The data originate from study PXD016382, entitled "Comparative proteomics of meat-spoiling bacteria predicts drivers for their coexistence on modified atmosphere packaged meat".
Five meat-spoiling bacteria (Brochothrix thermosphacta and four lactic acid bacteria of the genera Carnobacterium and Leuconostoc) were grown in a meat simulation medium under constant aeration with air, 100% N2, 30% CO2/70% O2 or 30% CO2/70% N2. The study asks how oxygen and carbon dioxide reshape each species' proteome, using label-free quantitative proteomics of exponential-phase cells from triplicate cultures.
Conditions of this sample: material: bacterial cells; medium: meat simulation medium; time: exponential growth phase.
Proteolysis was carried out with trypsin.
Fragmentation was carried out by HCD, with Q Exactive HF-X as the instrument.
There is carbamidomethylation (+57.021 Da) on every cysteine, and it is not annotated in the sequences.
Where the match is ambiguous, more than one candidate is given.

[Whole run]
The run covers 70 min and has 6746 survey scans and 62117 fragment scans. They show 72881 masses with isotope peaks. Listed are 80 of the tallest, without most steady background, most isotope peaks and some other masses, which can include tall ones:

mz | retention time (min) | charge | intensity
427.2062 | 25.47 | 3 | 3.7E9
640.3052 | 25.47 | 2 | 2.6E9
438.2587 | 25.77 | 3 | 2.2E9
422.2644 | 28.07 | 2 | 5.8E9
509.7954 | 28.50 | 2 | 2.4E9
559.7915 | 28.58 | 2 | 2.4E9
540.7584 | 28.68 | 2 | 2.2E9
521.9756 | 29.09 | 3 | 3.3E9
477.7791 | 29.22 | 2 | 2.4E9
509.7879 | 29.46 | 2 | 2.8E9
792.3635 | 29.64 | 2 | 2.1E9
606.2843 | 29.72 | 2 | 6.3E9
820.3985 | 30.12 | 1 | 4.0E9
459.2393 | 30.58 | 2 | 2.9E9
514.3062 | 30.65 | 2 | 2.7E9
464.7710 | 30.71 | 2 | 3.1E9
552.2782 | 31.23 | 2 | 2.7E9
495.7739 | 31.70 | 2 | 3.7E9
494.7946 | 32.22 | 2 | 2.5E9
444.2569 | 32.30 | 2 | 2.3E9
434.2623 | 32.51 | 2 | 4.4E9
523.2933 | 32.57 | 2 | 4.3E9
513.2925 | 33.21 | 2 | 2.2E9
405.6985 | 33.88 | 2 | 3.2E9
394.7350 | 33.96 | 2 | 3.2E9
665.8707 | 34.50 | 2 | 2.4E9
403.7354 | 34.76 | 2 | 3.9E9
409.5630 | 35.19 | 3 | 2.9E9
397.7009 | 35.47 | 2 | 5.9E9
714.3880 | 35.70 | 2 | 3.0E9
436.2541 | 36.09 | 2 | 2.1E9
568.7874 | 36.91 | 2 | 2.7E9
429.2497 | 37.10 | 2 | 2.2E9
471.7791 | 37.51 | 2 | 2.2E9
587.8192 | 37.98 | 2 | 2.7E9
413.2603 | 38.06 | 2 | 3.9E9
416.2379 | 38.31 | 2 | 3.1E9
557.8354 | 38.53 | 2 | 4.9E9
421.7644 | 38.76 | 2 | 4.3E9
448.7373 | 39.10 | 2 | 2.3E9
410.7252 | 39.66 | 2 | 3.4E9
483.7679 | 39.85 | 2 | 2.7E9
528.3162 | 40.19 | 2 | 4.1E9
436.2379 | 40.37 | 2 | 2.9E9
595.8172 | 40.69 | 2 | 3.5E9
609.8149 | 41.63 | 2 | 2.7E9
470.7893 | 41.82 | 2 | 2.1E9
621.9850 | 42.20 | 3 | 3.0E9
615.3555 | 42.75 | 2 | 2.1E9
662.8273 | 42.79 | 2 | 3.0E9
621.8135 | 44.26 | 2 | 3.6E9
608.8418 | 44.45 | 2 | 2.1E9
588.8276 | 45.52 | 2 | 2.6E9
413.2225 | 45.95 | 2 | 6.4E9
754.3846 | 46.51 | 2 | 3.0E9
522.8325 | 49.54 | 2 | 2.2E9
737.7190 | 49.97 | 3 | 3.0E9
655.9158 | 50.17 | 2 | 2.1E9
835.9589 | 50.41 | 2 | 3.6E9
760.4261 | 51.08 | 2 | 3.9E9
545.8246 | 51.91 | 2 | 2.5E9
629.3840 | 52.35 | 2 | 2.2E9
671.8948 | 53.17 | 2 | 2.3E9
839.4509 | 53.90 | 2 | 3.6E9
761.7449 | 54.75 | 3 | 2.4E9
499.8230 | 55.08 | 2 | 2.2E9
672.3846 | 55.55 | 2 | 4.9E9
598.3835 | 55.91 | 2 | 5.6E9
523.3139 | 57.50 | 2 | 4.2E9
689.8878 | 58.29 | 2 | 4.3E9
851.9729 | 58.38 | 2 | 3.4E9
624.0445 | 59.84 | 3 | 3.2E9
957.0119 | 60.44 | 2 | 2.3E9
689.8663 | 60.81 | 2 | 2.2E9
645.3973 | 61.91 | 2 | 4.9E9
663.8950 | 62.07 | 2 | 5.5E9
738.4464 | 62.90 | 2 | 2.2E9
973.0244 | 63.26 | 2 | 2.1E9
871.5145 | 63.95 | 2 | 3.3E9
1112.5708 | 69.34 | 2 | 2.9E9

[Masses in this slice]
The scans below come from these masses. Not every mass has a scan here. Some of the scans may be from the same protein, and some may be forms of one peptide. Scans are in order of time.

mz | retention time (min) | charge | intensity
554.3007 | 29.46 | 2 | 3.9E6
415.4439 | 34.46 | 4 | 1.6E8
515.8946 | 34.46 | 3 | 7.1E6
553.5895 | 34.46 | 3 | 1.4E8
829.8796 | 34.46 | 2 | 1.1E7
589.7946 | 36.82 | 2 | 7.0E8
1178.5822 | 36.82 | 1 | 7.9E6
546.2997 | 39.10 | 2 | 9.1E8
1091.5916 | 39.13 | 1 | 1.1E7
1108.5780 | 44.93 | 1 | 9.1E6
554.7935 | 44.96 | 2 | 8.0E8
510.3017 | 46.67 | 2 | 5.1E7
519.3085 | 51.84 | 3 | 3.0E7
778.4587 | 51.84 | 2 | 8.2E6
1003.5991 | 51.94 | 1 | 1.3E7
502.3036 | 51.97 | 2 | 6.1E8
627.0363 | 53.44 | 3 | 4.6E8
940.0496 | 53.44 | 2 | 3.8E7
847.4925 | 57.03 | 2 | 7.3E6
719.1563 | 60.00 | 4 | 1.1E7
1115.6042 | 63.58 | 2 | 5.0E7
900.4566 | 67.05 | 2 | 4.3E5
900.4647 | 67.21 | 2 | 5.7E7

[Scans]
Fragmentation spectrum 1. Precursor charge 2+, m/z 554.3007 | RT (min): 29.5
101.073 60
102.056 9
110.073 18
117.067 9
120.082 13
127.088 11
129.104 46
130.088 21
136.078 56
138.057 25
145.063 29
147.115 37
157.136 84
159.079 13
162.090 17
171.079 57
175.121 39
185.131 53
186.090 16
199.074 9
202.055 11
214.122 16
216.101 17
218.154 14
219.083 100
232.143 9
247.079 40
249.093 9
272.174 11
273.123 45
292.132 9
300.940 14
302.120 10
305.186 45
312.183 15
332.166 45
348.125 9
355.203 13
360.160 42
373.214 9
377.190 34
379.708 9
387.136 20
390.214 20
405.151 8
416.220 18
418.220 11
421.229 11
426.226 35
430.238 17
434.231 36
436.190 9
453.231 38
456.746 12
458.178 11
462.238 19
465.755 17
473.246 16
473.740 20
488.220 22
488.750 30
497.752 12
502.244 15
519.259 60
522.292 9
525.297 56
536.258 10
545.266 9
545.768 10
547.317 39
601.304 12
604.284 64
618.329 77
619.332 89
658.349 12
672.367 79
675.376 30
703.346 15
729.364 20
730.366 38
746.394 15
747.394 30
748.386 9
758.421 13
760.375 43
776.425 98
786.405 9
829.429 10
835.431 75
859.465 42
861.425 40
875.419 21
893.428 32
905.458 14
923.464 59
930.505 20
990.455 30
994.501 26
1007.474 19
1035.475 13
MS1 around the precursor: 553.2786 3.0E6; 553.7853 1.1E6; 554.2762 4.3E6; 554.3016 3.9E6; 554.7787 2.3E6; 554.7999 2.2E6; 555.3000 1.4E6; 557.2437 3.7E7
Peptide: LAM[Oxidation]TQIEGTK
Certainty: high, 90%
From: Pyruvate kinase (pyk, A0A2R8A0K1)
Assignments: immonium Q (101.073), immonium E (102.056), y(1)-H2O+ (129.104), y(1)-NH3+ (130.088), y(1)+ (147.115), a(2)+ (157.136), b(2)+ (185.131), y(3)+ (305.186), b(3)+ (332.166), y(7)-H2O++ (379.708), y(4)-H2O+ (416.220), y(8)-CH4SO++ (430.238), y(4)+ (434.231), y(8)-H2O++ (453.231), y(8)++ (462.238), y(9)-CH4SO++ (465.755), y(9)-H2O++ (488.750), y(9)++ (497.752), y(5)+ (547.317), y(6)-NH3+ (658.349), y(6)+ (675.376), y(7)-H2O+ (758.421), y(7)+ (776.425), y(8)-CH4SO+ (859.465), y(8)-H2O+ (905.458), y(8)+ (923.464), y(9)-CH4SO+ (930.505), y(9)+ (994.501)
Apparently also in the isolation window: SGQYFVNHR [z=2] - b(2)+ (145.063), y(1)+ (175.121), b(3)+ (273.123), y(2)+ (312.183), y(3)+ (426.226), b(4)+ (436.190), y(4)+ (525.297), y(5)+ (672.367), y(6)+ (835.431)

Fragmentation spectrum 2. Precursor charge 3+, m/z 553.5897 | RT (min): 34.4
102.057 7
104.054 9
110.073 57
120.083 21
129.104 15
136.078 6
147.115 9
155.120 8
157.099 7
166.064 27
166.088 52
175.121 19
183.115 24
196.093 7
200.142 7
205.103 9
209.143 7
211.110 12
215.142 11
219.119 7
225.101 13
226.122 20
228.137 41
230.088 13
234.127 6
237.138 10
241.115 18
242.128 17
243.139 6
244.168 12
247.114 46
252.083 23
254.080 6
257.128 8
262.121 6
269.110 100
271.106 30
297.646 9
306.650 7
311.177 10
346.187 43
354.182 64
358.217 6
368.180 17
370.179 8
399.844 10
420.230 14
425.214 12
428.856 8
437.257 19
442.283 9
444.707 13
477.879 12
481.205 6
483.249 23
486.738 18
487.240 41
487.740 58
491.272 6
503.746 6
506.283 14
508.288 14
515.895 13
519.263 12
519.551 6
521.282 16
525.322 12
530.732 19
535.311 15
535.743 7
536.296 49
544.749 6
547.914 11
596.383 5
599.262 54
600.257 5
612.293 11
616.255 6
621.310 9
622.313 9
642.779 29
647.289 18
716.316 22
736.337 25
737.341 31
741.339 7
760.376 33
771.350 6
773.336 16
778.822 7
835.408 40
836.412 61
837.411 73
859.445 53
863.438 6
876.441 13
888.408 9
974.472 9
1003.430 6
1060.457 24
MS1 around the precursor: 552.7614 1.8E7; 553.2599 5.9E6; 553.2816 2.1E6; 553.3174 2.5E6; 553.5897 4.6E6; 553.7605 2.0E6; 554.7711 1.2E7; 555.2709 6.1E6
Peptide: LNFSHGDFEEHGNR
Certainty: very high, 99%
From: Pyruvate kinase (pyk, A0A2R8A0K1)
Assignments: immonium E (102.057), immonium H (110.073), immonium F (120.083), y(1)+ (175.121), a(2)+ (200.142), b(2)-NH3+ (211.110), b(2)+ (228.137), y(4)++ (242.128), y(5)-H2O++ (297.646), y(5)++ (306.650), y(3)+ (346.187), y(11)+++ (428.856), y(7)++ (444.707), y(12)+++ (477.879), y(4)+ (483.249), y(13)+++ (515.895), y(9)++ (530.732), p-NH3+++ (547.914), y(10)++ (599.262), y(5)+ (612.293), y(11)++ (642.779), y(12)++ (716.316), y(6)+ (741.339), b(7)+ (771.350), y(13)++ (773.336), y(7)+ (888.408), y(8)+ (1003.430), y(9)+ (1060.457)

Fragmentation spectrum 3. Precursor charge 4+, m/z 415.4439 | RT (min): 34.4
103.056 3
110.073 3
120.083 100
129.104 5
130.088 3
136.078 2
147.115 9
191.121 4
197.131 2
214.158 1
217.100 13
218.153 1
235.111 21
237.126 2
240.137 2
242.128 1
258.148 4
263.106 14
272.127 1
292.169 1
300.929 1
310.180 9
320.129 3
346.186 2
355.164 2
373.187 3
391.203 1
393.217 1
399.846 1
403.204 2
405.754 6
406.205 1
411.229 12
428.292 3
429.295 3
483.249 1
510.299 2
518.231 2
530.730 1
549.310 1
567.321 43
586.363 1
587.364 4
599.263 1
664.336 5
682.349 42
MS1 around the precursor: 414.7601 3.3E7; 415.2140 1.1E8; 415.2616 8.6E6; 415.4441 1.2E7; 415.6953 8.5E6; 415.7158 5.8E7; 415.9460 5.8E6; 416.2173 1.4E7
The same neutral mass as scan 2, in a different charge state and at about the same time. The peaks in common include scan 2's y(3)+, y(4)+, y(4)++, y(9)++ and y(10)++.
Peptide: LNFSHGDFEEHGNR
Certainty: high, 90%
From: Pyruvate kinase (pyk, A0A2R8A0K1)
Assignments: immonium H (110.073), immonium F (120.083), y(4)++ (242.128), y(3)+ (346.186), y(10)+++ (399.846), y(4)+ (483.249), y(9)++ (530.730), y(10)++ (599.263)
Apparently also in the isolation window: FDGVTYK [z=2] - y(1)+ (147.115), b(2)+ (263.106), y(2)+ (310.180), b(3)+ (320.129), y(3)+ (411.229), y(4)+ (510.299), y(5)+ (567.321), y(6)+ (682.349)

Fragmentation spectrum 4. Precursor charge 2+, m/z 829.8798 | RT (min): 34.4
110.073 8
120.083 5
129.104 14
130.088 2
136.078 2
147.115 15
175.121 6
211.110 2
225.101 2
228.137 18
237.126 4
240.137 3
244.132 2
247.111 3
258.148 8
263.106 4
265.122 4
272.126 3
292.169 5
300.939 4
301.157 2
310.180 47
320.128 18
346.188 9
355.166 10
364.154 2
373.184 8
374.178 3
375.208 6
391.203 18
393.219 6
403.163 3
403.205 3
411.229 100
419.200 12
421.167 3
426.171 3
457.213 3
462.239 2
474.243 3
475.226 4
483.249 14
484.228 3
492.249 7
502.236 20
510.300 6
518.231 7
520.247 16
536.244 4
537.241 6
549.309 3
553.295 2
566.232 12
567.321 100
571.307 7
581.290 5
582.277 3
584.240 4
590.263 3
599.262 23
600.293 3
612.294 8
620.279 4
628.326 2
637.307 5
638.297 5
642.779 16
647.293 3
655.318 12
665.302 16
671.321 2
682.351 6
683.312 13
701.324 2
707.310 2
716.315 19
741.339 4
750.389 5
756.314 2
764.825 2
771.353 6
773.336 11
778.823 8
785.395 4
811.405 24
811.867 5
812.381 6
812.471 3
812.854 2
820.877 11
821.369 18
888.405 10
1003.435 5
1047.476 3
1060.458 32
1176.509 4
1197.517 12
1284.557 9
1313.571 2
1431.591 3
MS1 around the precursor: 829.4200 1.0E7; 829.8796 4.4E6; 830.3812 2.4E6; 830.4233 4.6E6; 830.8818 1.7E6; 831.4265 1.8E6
Same neutral mass as scan 3, at another charge and at about the same time. Recurring here: that scan's y(3)+, y(4)+ and y(10)++.
Peptide: LNFSHGDFEEHGNR
Certainty: very high, 99%
From: Pyruvate kinase (pyk, A0A2R8A0K1)
Assignments: immonium H (110.073), immonium F (120.083), y(1)+ (175.121), b(2)-NH3+ (211.110), b(2)+ (228.137), int. GDF (320.128), y(3)+ (346.188), b(3)+ (375.208), b(4)+ (462.239), y(4)+ (483.249), b(5)-H2O+ (581.290), b(5)-NH3+ (582.277), y(10)-H2O++ (590.263), y(10)++ (599.262), y(5)+ (612.294), y(11)++ (642.779), y(12)-H2O++ (707.310), y(12)++ (716.315), y(6)+ (741.339), y(13)-NH3++ (764.825), b(7)+ (771.353), y(13)++ (773.336), p-H2O++ (820.877), p-NH3++ (821.369), y(7)+ (888.405), y(8)+ (1003.435), b(9)+ (1047.476), y(9)+ (1060.458), b(10)+ (1176.509), y(10)+ (1197.517), y(11)+ (1284.557), b(11)+ (1313.571)

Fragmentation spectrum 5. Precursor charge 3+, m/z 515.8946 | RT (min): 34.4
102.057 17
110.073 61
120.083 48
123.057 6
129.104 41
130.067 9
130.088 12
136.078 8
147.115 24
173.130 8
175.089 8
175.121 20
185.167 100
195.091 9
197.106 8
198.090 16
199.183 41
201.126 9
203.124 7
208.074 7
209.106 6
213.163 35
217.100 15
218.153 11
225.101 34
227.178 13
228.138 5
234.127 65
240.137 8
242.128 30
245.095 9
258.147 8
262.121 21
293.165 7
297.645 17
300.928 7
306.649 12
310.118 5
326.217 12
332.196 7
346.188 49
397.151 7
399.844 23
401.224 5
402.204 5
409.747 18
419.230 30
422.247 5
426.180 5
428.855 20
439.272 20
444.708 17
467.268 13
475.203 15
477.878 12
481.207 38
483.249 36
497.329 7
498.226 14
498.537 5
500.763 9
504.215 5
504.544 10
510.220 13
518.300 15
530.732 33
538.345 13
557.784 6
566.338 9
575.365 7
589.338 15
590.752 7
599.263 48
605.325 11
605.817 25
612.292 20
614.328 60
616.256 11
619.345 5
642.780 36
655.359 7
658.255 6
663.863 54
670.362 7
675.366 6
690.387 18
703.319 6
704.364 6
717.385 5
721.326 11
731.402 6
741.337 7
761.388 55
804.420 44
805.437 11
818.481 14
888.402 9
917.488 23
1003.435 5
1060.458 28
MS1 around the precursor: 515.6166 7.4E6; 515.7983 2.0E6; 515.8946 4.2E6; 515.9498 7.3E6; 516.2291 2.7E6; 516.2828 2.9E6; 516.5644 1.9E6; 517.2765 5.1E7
Relative to scan 4, this peptide measures about 113.08 Da lighter. The two peak together, so the shorter may have broken off the longer in the ion source. Shared peaks include scan 4's y(4)+, y(5)+, y(6)+, y(7)+, y(8)+, y(9)+, y(10)++ and y(11)++. Moved by the same mass: scan 4's b(3)+ to 262.121 (b(2)+ here).
Peptide: NFSHGDFEEHGNR
Certainty: very high, 99%
From: Pyruvate kinase (pyk, A0A2R8A0K1)
Assignments: immonium E (102.057), immonium H (110.073), immonium F (120.083), y(1)+ (175.121), a(2)+ (234.127), y(4)++ (242.128), b(2)-NH3+ (245.095), b(2)+ (262.121), y(5)-H2O++ (297.645), y(5)++ (306.649), int. HGD (310.118), y(3)+ (346.188), int. SHGD (397.151), y(10)+++ (399.844), y(11)+++ (428.855), y(7)++ (444.708), y(12)+++ (477.878), y(4)+ (483.249), p-NH3+++ (510.220), y(9)++ (530.732), y(10)-NH3++ (590.752), y(10)++ (599.263), y(5)+ (612.292), y(11)++ (642.780), y(6)+ (741.337), y(7)+ (888.402), y(8)+ (1003.435), y(9)+ (1060.458)

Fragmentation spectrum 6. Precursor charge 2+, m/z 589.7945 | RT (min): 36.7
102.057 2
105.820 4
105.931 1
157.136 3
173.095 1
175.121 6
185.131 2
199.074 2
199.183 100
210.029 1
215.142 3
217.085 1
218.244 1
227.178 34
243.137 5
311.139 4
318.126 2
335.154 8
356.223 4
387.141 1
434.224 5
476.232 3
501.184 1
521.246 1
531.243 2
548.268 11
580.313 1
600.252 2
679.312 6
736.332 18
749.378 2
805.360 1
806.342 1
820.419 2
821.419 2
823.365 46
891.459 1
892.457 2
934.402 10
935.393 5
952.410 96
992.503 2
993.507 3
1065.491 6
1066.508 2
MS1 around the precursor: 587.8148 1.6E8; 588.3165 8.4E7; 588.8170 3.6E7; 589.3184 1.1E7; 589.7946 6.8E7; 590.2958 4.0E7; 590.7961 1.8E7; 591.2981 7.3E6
Peptide: LIESGMNVCR
Certainty: very high, 99%
From: Pyruvate kinase (pyk, A0A2R8A0K1)
Assignments: immonium E (102.057), y(1)+ (175.121), int. ES-H2O (199.074), a(2)+ (199.183), int. IE-CO (215.142), int. ES (217.085), b(2)+ (227.178), int. IE (243.137), y(2)-NH3+ (318.126), y(2)+ (335.154), b(3)+ (356.223), y(3)+ (434.224), y(4)-NH3+ (531.243), y(4)+ (548.268), y(5)+ (679.312), y(6)+ (736.332), y(7)-H2O+ (805.360), y(7)-NH3+ (806.342), y(7)+ (823.365), y(8)-H2O+ (934.402), y(8)+ (952.410), y(9)+ (1065.491)

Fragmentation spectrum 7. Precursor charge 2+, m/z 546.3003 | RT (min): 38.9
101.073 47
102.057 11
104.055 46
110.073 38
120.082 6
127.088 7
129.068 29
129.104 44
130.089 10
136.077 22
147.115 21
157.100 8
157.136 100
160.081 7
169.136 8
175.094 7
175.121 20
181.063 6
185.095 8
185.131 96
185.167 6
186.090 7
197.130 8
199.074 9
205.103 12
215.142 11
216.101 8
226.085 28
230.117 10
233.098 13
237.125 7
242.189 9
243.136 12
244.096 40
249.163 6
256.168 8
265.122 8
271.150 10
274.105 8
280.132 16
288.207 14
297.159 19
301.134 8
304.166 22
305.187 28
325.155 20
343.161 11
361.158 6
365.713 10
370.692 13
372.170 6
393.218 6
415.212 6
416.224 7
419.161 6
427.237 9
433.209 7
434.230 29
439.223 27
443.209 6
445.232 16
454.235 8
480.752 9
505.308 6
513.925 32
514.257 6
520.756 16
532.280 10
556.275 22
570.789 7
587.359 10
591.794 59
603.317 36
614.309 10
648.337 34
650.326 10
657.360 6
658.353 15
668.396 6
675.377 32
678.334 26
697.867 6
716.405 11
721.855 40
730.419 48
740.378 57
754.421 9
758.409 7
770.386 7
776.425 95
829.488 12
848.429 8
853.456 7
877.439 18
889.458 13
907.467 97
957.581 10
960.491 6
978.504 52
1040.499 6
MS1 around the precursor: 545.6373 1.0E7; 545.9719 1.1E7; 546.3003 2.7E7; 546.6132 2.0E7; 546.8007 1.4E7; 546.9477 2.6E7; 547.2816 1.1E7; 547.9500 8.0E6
Relative to scan 1, the neutral mass is about 16.00 Da lighter. Shared peaks include that scan's b(2)+, y(1)+, y(3)+, y(4)+, y(6)+ and y(7)+. Moved by the same mass, divided by the ion's charge: scan 1's y(8)+ to 907.467, y(8)++ to 454.235, y(9)+ to 978.504.
Peptide: LAMTQIEGTK
Certainty: very high, 99%
From: Pyruvate kinase (pyk, A0A2R8A0K1)
Assignments: immonium Q (101.073), immonium E (102.057), immonium M (104.055), y(1)-H2O+ (129.104), y(1)-NH3+ (130.089), y(1)+ (147.115), a(2)+ (157.136), b(2)+ (185.131), y(3)+ (305.187), int. MTQ (361.158), y(4)-H2O+ (416.224), y(4)+ (434.230), y(8)-H2O++ (445.232), y(8)++ (454.235), y(9)-H2O++ (480.752), y(6)-H2O+ (657.360), y(6)-NH3+ (658.353), y(6)+ (675.377), y(7)-H2O+ (758.409), b(7)-NH3+ (770.386), y(7)+ (776.425), y(8)-H2O+ (889.458), y(8)+ (907.467), y(9)-H2O+ (960.491), y(9)+ (978.504)
Apparently also in the isolation window: ENVLAAYHHAVEER [z=3] - y(1)+ (175.121), b(2)+ (244.096), y(2)+ (304.166), y(3)+ (433.209), y(4)+ (532.280), y(5)+ (603.317), y(6)+ (740.378), y(7)+ (877.439), y(8)+ (1040.499)

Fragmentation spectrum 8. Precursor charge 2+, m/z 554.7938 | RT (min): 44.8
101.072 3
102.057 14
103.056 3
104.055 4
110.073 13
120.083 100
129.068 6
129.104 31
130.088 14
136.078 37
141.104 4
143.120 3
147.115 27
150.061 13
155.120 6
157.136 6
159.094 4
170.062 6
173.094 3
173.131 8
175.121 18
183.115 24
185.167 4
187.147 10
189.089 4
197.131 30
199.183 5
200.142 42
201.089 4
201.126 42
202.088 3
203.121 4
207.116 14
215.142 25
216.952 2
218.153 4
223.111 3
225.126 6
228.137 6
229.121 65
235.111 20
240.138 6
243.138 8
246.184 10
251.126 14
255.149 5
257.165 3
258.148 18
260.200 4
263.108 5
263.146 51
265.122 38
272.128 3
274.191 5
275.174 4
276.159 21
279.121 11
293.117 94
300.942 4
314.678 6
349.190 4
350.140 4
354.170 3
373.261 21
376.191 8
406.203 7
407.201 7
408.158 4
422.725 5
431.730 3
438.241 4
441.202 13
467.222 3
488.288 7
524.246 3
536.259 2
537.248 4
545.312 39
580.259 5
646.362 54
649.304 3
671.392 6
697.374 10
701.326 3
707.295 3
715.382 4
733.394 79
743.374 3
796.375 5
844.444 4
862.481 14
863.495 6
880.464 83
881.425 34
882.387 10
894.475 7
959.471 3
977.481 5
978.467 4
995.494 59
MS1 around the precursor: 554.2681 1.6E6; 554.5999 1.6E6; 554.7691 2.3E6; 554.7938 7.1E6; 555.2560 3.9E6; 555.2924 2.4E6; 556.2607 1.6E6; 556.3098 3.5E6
Peptide: IDFSTGDVVR
Certainty: very high, 99%
From: Pyruvate kinase (pyk, A0A2R8A0K1)
Assignments: immonium F (120.083), y(1)+ (175.121), int. ST (189.089), a(2)+ (201.126), int. FS-CO (207.116), b(2)+ (229.121), int. FS (235.111), y(2)-NH3+ (257.165), int. DF (263.108), int. GDV (272.128), y(2)+ (274.191), y(6)-H2O++ (314.678), int. DFS (350.140), y(3)+ (373.261), b(3)+ (376.191), y(8)-H2O++ (431.730), y(4)+ (488.288), y(5)+ (545.312), y(6)+ (646.362), y(7)-H2O+ (715.382), y(7)+ (733.394), y(8)+ (880.464), y(9)-H2O+ (977.481), y(9)-NH3+ (978.467), y(9)+ (995.494)

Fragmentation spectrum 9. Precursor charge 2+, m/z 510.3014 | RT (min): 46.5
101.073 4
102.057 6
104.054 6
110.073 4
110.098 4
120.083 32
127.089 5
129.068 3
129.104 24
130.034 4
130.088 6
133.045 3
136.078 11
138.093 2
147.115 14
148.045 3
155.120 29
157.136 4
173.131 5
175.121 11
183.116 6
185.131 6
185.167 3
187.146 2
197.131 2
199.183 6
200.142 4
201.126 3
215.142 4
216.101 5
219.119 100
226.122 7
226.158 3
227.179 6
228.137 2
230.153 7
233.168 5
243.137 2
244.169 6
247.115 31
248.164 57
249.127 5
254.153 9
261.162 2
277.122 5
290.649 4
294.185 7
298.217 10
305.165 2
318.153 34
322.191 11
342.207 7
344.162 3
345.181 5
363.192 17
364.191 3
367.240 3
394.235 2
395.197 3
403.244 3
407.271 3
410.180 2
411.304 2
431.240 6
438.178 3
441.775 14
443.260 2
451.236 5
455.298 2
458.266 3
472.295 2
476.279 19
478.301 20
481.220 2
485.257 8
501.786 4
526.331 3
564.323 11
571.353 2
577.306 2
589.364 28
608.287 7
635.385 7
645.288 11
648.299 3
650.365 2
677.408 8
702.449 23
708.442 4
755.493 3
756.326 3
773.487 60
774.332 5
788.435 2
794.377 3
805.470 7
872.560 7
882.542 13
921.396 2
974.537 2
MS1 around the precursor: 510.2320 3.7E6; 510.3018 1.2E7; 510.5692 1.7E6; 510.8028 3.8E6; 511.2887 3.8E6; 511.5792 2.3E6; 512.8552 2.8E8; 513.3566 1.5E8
Peptide: M[Oxidation]VAILLDTK
Certainty: very high, 99%
From: Pyruvate kinase (pyk, A0A2R8A0K1)
Assignments: immonium M (104.054), y(1)-H2O+ (129.104), y(1)-NH3+ (130.088), y(1)+ (147.115), int. AI-CO (157.136), b(2)-CH4SO+ (183.116), int. AI (185.131), int. IL-CO (199.183), a(2)+ (219.119), int. IL (227.179), y(2)-H2O+ (230.153), b(2)+ (247.115), y(2)+ (248.164), b(3)-CH4SO+ (254.153), int. AIL (298.217), b(3)+ (318.153), int. LLD (342.207), y(3)-H2O+ (345.181), y(3)+ (363.192), b(4)-CH4SO+ (367.240), a(4)+ (403.244), int. AILL (411.304), b(4)+ (431.240), y(4)-H2O+ (458.266), y(4)+ (476.279), p-CH4SO++ (478.301), p-NH3++ (501.786), y(5)-H2O+ (571.353), y(5)+ (589.364), y(6)+ (702.449), b(7)-CH4SO+ (708.442), y(7)+ (773.487), y(8)+ (872.560)
Apparently also in the isolation window: TNQLLEFR [z=2] - y(1)+ (175.121), b(2)+ (216.101), y(2)+ (322.191), b(3)+ (344.162), y(3)+ (451.236), y(4)+ (564.323), y(5)+ (677.408), y(6)+ (805.470)

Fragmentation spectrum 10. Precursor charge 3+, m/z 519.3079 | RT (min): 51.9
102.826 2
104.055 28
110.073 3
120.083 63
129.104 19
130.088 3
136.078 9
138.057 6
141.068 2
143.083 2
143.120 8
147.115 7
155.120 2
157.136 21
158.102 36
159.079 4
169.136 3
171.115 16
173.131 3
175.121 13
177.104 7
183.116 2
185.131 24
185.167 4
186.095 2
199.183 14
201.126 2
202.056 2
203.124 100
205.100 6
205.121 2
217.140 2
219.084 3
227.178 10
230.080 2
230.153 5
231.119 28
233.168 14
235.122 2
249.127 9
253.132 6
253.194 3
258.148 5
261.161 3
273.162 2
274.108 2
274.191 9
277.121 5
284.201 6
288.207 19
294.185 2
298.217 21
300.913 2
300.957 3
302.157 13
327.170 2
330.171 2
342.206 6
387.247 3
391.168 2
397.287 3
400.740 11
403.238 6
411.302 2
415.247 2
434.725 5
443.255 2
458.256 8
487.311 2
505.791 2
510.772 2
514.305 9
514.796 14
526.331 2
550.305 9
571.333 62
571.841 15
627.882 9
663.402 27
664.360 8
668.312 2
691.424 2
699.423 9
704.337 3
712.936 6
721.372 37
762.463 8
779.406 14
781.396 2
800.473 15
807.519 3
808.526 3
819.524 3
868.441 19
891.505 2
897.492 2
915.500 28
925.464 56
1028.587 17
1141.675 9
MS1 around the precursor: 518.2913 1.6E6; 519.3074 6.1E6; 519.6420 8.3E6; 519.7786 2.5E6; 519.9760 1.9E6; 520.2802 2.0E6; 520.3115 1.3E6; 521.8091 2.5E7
Peptide: MVAILLDTKGPEIR
Certainty: very high, 99%
From: Pyruvate kinase (pyk, A0A2R8A0K1)
Assignments: immonium M (104.055), int. VA-CO (143.120), int. AI-CO (157.136), int. VA (171.115), y(1)+ (175.121), int. AI (185.131), int. IL-CO (199.183), a(2)+ (203.124), int. IL (227.178), int. TK (230.153), b(2)+ (231.119), int. VAI (284.201), y(2)+ (288.207), int. AIL (298.217), b(3)+ (302.157), int. LDT (330.171), int. LLD (342.206), a(4)+ (387.247), int. VAIL (397.287), y(7)++ (400.740), int. AILL (411.302), b(4)+ (415.247), int. LLDT (443.255), y(8)++ (458.256), y(9)-H2O++ (505.791), y(4)+ (514.305), y(9)++ (514.796), y(5)+ (571.333), y(11)++ (627.882), y(12)++ (663.402), y(6)+ (699.423), y(13)++ (712.936), y(7)+ (800.473), y(8)-H2O+ (897.492), y(8)+ (915.500), y(9)+ (1028.587), y(10)+ (1141.675)

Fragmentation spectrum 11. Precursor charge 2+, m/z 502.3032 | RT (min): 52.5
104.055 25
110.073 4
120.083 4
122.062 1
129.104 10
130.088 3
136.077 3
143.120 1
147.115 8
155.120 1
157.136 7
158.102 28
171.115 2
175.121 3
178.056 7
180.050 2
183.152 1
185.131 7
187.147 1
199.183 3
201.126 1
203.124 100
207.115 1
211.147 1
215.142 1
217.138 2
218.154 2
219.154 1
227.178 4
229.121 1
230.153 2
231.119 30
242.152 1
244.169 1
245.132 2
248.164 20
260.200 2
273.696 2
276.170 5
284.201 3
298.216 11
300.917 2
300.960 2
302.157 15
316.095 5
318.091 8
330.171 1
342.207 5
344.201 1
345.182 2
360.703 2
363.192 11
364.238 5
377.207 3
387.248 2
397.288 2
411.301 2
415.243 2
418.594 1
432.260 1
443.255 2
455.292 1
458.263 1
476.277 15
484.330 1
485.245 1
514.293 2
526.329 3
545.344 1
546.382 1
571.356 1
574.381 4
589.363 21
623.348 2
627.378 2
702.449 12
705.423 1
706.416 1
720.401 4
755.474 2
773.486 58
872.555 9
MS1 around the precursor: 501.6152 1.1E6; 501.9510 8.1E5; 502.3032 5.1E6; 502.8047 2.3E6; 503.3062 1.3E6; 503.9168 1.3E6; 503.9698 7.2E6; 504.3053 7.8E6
Relative to scan 9, this peptide measures about 16.00 Da lighter. The peaks in common include scan 9's y(1)+, y(2)+, y(3)+, y(4)+, y(5)+, y(6)+, y(7)+ and y(8)+. Moved by the same mass: scan 9's b(2)+ to 231.119, b(3)+ to 302.157, b(4)+ to 415.243.
Peptide: MVAILLDTK
Certainty: very high, 99%
From: Pyruvate kinase (pyk, A0A2R8A0K1)
Assignments: immonium M (104.055), y(1)-H2O+ (129.104), y(1)-NH3+ (130.088), int. VA-CO (143.120), y(1)+ (147.115), int. AI-CO (157.136), int. VA (171.115), int. AI (185.131), int. IL-CO (199.183), int. LD-CO (201.126), a(2)+ (203.124), int. IL (227.178), int. LD (229.121), y(2)-H2O+ (230.153), b(2)+ (231.119), y(2)+ (248.164), int. VAI (284.201), int. AIL (298.216), b(3)+ (302.157), int. LDT (330.171), int. LLD (342.207), y(3)-H2O+ (345.182), y(3)+ (363.192), y(7)++ (387.248), int. VAIL (397.288), int. AILL (411.301), b(4)+ (415.243), int. LLDT (443.255), int. ILLD (455.292), y(4)-H2O+ (458.263), y(4)+ (476.277), y(5)-H2O+ (571.356), y(5)+ (589.363), y(6)+ (702.449), y(7)-H2O+ (755.474), y(7)+ (773.486), y(8)+ (872.555)

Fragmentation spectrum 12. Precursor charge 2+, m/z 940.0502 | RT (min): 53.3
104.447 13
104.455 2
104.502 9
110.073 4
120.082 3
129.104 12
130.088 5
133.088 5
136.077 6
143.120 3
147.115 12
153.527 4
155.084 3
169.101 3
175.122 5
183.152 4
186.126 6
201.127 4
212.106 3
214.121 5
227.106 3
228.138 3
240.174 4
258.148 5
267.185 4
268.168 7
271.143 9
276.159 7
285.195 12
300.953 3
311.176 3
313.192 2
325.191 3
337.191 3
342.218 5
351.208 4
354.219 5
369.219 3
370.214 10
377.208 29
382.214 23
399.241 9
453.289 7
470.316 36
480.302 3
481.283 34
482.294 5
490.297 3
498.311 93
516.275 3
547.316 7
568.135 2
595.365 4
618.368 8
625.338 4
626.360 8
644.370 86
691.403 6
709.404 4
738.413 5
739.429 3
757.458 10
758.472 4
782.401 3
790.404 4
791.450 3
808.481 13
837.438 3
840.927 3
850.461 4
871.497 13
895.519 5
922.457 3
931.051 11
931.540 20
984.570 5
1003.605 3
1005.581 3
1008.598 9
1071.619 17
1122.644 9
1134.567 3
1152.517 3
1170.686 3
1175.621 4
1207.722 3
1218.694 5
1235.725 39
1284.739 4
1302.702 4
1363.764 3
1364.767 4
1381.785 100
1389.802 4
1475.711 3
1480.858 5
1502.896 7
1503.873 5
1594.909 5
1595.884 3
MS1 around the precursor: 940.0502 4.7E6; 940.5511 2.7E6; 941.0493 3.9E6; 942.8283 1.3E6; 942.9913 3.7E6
Peptide: KGVNVPNVSINLPGITEK
Certainty: very high, 99%
From: Pyruvate kinase (pyk, A0A2R8A0K1)
Assignments: y(1)-H2O+ (129.104), y(1)-NH3+ (130.088), y(1)+ (147.115), int. PG (155.084), b(2)-NH3+ (169.101), b(2)+ (186.126), int. SI (201.127), int. PN (212.106), int. VN (214.121), int. IN (228.138), y(2)-H2O+ (258.148), b(3)-H2O+ (267.185), b(3)-NH3+ (268.168), int. GVN (271.143), y(2)+ (276.159), b(3)+ (285.195), int. NVP (311.176), int. VNV (313.192), int. NLP (325.191), int. PGIT (369.219), int. GVNV (370.214), y(3)+ (377.208), b(4)-NH3+ (382.214), b(4)+ (399.241), a(5)+ (470.316), b(5)-H2O+ (480.302), b(5)-NH3+ (481.283), y(4)+ (490.297), b(5)+ (498.311), y(5)+ (547.316), b(6)+ (595.365), b(12)++ (618.368), int. PNVSIN (625.338), y(6)-H2O+ (626.360), y(6)+ (644.370), y(13)++ (691.403), b(7)+ (709.404), y(7)+ (757.458), b(8)-NH3+ (791.450), b(8)+ (808.481), y(8)+ (871.497), b(9)+ (895.519), p-H2O++ (931.051), p-NH3++ (931.540), b(10)+ (1008.598), y(10)+ (1071.619), b(11)+ (1122.644), y(11)+ (1170.686), b(12)-NH3+ (1218.694), b(12)+ (1235.725), y(12)+ (1284.739), y(13)-H2O+ (1363.764), y(13)-NH3+ (1364.767), y(13)+ (1381.785), b(14)+ (1389.802), y(14)+ (1480.858), b(15)+ (1502.896), y(15)+ (1594.909)

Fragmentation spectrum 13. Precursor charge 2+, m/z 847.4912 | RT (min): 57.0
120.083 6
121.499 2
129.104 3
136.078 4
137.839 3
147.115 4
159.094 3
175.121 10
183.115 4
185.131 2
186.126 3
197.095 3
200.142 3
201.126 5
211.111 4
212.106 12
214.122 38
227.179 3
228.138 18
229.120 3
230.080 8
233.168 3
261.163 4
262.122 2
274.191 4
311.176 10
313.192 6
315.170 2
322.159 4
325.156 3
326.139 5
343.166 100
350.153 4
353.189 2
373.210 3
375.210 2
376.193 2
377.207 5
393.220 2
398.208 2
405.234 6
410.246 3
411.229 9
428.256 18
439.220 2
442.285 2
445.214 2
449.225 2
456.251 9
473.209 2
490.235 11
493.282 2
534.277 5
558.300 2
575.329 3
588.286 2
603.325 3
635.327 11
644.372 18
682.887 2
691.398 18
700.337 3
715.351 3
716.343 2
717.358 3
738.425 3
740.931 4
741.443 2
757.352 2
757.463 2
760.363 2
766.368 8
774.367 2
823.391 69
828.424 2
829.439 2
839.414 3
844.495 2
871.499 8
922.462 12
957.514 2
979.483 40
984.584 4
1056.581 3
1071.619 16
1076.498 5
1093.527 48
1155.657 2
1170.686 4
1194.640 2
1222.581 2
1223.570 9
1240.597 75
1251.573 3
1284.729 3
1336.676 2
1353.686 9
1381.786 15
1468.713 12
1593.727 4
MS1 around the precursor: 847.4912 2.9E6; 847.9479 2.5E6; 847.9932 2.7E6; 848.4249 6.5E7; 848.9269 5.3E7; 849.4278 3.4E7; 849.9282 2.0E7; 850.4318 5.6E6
Against scan 12, the neutral mass is about 185.12 Da lighter. Shared peaks include that scan's y(6)+, y(7)+, y(8)+, y(10)+, y(11)+, y(12)+, y(13)+ and y(13)++. Moved by the same mass: scan 12's b(4)+ to 214.122 (b(2)+ here), b(5)+ to 313.192 (b(3)+ here), b(6)+ to 410.246 (b(4)+ here).
Peptide: VNVPNVSINLPGITEK
Certainty: very high, 99%
From: Pyruvate kinase (pyk, A0A2R8A0K1)
Assignments: y(1)-H2O+ (129.104), y(1)+ (147.115), a(2)+ (186.126), b(2)-NH3+ (197.095), b(2)+ (214.122), b(3)+ (313.192), y(3)+ (377.207), b(4)-NH3+ (393.220), b(4)+ (410.246), y(6)+ (644.372), y(13)-NH3++ (682.887), y(13)++ (691.398), y(14)++ (740.931), y(7)+ (757.463), y(8)+ (871.499), y(9)+ (984.584), y(10)+ (1071.619), y(11)+ (1170.686), y(12)+ (1284.729), y(13)+ (1381.786)

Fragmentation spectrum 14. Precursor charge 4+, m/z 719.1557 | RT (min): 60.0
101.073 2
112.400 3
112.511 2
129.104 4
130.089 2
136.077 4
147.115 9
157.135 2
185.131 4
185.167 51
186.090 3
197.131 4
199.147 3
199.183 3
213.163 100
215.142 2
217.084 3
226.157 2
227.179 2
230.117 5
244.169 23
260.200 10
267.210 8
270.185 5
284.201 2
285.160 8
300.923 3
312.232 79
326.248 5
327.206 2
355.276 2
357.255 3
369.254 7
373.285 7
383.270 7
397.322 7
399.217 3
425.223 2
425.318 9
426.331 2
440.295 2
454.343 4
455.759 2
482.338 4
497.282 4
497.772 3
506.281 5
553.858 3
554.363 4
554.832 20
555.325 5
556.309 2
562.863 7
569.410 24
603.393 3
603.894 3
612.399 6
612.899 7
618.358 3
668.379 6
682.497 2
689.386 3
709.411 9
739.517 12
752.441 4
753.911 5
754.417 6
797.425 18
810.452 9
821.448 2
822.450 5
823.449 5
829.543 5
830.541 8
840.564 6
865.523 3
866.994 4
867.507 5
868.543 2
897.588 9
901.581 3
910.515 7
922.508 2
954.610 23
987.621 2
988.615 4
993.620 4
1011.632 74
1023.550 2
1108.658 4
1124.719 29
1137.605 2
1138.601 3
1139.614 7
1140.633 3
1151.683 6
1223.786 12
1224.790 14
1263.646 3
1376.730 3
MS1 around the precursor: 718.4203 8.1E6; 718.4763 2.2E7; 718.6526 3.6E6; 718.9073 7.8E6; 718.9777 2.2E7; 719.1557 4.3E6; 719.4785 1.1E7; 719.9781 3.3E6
Peptide: RPSDVLEITQILEENNATHIQIIPK picked at isotope +2
Certainty: high, 90%
From: Pyruvate kinase (pyk, A0A2R8A0K1)
Assignments: immonium Q (101.073), y(1)-H2O+ (129.104), y(1)-NH3+ (130.089), y(1)+ (147.115), y(2)-H2O+ (226.157), y(2)+ (244.169), y(3)+ (357.255), b(7)++ (399.217), b(8)++ (455.759), b(9)-H2O++ (497.282), b(9)-NH3++ (497.772), b(9)++ (506.281), b(6)+ (668.379), y(12)++ (689.386), y(13)++ (753.911), y(13)++ isotope (754.417), b(7)+ (797.425), y(14)++ (810.452), y(15)++ (866.994), b(8)+ (910.515), y(16)-NH3++ (922.508), b(20)++ (1137.605), b(10)+ (1139.614)

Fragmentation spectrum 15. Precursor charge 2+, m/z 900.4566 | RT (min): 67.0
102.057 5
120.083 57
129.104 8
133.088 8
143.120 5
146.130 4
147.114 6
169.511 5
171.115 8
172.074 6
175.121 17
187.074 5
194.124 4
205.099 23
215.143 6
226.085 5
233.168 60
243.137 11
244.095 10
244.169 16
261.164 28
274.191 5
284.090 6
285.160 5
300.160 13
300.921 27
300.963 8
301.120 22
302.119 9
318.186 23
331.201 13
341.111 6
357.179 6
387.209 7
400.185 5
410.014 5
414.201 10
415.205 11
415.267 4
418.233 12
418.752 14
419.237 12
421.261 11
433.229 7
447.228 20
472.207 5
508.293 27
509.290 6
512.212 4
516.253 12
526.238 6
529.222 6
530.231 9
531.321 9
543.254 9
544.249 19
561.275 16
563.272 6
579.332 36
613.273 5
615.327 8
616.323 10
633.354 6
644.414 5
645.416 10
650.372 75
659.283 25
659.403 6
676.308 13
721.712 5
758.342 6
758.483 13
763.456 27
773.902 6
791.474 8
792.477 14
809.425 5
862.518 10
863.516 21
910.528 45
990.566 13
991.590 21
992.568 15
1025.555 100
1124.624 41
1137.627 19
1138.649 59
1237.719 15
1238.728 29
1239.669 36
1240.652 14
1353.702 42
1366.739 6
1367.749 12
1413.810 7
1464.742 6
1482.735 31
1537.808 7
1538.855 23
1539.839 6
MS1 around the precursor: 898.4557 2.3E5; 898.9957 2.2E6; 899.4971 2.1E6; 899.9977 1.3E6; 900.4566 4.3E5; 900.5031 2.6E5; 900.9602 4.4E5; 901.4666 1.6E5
Peptide: FGIENDVDFIAASFVR
Certainty: high, 90%
From: Pyruvate kinase (pyk, A0A2R8A0K1)
Assignments: immonium E (102.057), immonium F (120.083), int. GI-CO (143.120), int. GI (171.115), y(1)+ (175.121), b(2)+ (205.099), int. IE-CO (215.143), int. EN-H2O (226.085), int. IE (243.137), int. EN (244.095), y(2)+ (274.191), int. GIE (300.160), b(3)+ (318.186), int. IEN (357.179), int. GIEN (414.201), a(4)+ (419.237), y(3)+ (421.261), b(4)+ (447.228), int. IEND (472.207), y(4)+ (508.293), b(5)-NH3+ (544.249), b(5)+ (561.275), y(5)+ (579.332), y(6)+ (650.372), b(6)-NH3+ (659.283), b(6)+ (676.308), b(7)-NH3+ (758.342), y(7)+ (763.456), y(8)+ (910.528), y(9)+ (1025.555), y(10)+ (1124.624), y(12)+ (1353.702), y(13)-H2O+ (1464.742), y(13)+ (1482.735)
Apparently also in the isolation window: FLGNEVFQAFLLSSPK [z=2] - y(1)+ (147.114), y(2)+ (244.169), b(2)+ (261.164), y(3)+ (331.201), y(4)+ (418.233), y(5)+ (531.321), y(7)+ (791.474), y(8)+ (862.518)

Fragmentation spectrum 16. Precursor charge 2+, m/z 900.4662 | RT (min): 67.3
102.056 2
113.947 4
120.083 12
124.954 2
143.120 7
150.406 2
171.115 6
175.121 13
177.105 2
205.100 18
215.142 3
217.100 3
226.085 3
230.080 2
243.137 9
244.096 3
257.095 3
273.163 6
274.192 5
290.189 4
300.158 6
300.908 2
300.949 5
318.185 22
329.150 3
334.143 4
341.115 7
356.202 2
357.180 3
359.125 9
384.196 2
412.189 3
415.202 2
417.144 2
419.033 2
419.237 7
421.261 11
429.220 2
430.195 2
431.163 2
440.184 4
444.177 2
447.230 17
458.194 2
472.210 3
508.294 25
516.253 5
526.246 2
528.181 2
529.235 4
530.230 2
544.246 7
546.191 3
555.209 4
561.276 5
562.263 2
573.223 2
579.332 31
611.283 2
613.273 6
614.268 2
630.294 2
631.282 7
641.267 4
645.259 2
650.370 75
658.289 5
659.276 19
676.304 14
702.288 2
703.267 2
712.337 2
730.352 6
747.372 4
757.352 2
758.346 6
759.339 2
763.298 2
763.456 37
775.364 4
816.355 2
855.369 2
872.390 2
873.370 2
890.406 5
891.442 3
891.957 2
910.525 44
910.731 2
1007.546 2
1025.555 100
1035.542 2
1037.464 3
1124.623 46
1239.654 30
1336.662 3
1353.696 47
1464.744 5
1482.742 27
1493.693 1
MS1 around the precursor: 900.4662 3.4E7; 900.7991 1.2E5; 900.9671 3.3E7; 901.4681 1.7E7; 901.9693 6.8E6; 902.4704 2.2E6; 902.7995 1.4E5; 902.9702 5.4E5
Same precursor as scan 15 and at about the same time. Shared peaks include that scan's y(5)+, y(6)+, y(7)+, y(8)+, y(9)+, y(10)+, y(12)+ and y(13)+.
Peptide: FGIENDVDFIAASFVR
Certainty: very high, 99%
From: Pyruvate kinase (pyk, A0A2R8A0K1)
Assignments: immonium E (102.056), immonium F (120.083), int. GI-CO (143.120), int. GI (171.115), y(1)+ (175.121), a(2)+ (177.105), b(2)+ (205.100), int. IE-CO (215.142), int. EN-H2O (226.085), int. ND (230.080), int. IE (243.137), int. EN (244.096), y(2)+ (274.192), a(3)+ (290.189), int. GIE (300.158), b(3)+ (318.185), int. NDV (329.150), int. END-H2O (341.115), int. IEN (357.180), int. END (359.125), a(4)+ (419.237), y(3)+ (421.261), b(4)-H2O+ (429.220), int. NDVD (444.177), b(4)+ (447.230), int. ENDV (458.194), int. IEND (472.210), y(4)+ (508.294), b(5)-NH3+ (544.246), b(5)+ (561.276), y(5)+ (579.332), y(6)+ (650.370), b(6)-H2O+ (658.289), b(6)-NH3+ (659.276), b(6)+ (676.304), b(7)-NH3+ (758.346), y(7)+ (763.456), b(8)-H2O+ (872.390), b(8)-NH3+ (873.370), b(8)+ (890.406), p-NH3++ (891.957), y(8)+ (910.525), y(9)-H2O+ (1007.546), y(9)+ (1025.555), b(9)+ (1037.464), y(10)+ (1124.623), y(11)+ (1239.654), y(12)-NH3+ (1336.662), y(12)+ (1353.696), y(13)+ (1482.742)

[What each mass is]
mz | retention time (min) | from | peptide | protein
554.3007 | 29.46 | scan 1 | LAM[Oxidation]TQIEGTK | pyk
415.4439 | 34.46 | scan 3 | LNFSHGDFEEHGNR | pyk
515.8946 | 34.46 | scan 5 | NFSHGDFEEHGNR | pyk
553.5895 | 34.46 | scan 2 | LNFSHGDFEEHGNR | pyk
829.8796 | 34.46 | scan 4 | LNFSHGDFEEHGNR | pyk
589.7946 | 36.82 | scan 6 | LIESGMNVCR | pyk
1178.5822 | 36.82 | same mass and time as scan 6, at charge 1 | LIESGMNVCR | pyk
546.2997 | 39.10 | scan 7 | LAMTQIEGTK | pyk
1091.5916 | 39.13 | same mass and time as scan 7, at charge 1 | LAMTQIEGTK | pyk
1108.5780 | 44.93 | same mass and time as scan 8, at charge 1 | IDFSTGDVVR | pyk
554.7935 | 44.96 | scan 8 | IDFSTGDVVR | pyk
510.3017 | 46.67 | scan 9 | M[Oxidation]VAILLDTK | pyk
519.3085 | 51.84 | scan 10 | MVAILLDTKGPEIR | pyk
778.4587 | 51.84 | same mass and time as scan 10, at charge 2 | MVAILLDTKGPEIR | pyk
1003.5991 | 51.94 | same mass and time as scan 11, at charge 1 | MVAILLDTK | pyk
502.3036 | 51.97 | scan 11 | MVAILLDTK | pyk
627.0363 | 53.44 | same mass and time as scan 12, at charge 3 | KGVNVPNVSINLPGITEK | pyk
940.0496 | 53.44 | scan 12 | KGVNVPNVSINLPGITEK | pyk
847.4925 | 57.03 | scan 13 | VNVPNVSINLPGITEK | pyk
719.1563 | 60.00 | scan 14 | RPSDVLEITQILEENNATHIQIIPK picked at isotope +2 | pyk
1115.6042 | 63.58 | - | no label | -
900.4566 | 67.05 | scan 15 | FGIENDVDFIAASFVR | pyk
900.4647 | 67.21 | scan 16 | FGIENDVDFIAASFVR | pyk

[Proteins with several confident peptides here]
- Scans 1, 2, 3, 4, 5, 6, 7, 8, 9, 10, 11, 12, 13, 14, 15 and 16: 11 peptides of Pyruvate kinase (pyk, A0A2R8A0K1). These scans cover residues 23-46, 60-73, 82-101, 156-173 and 180-220 of its 585 residues.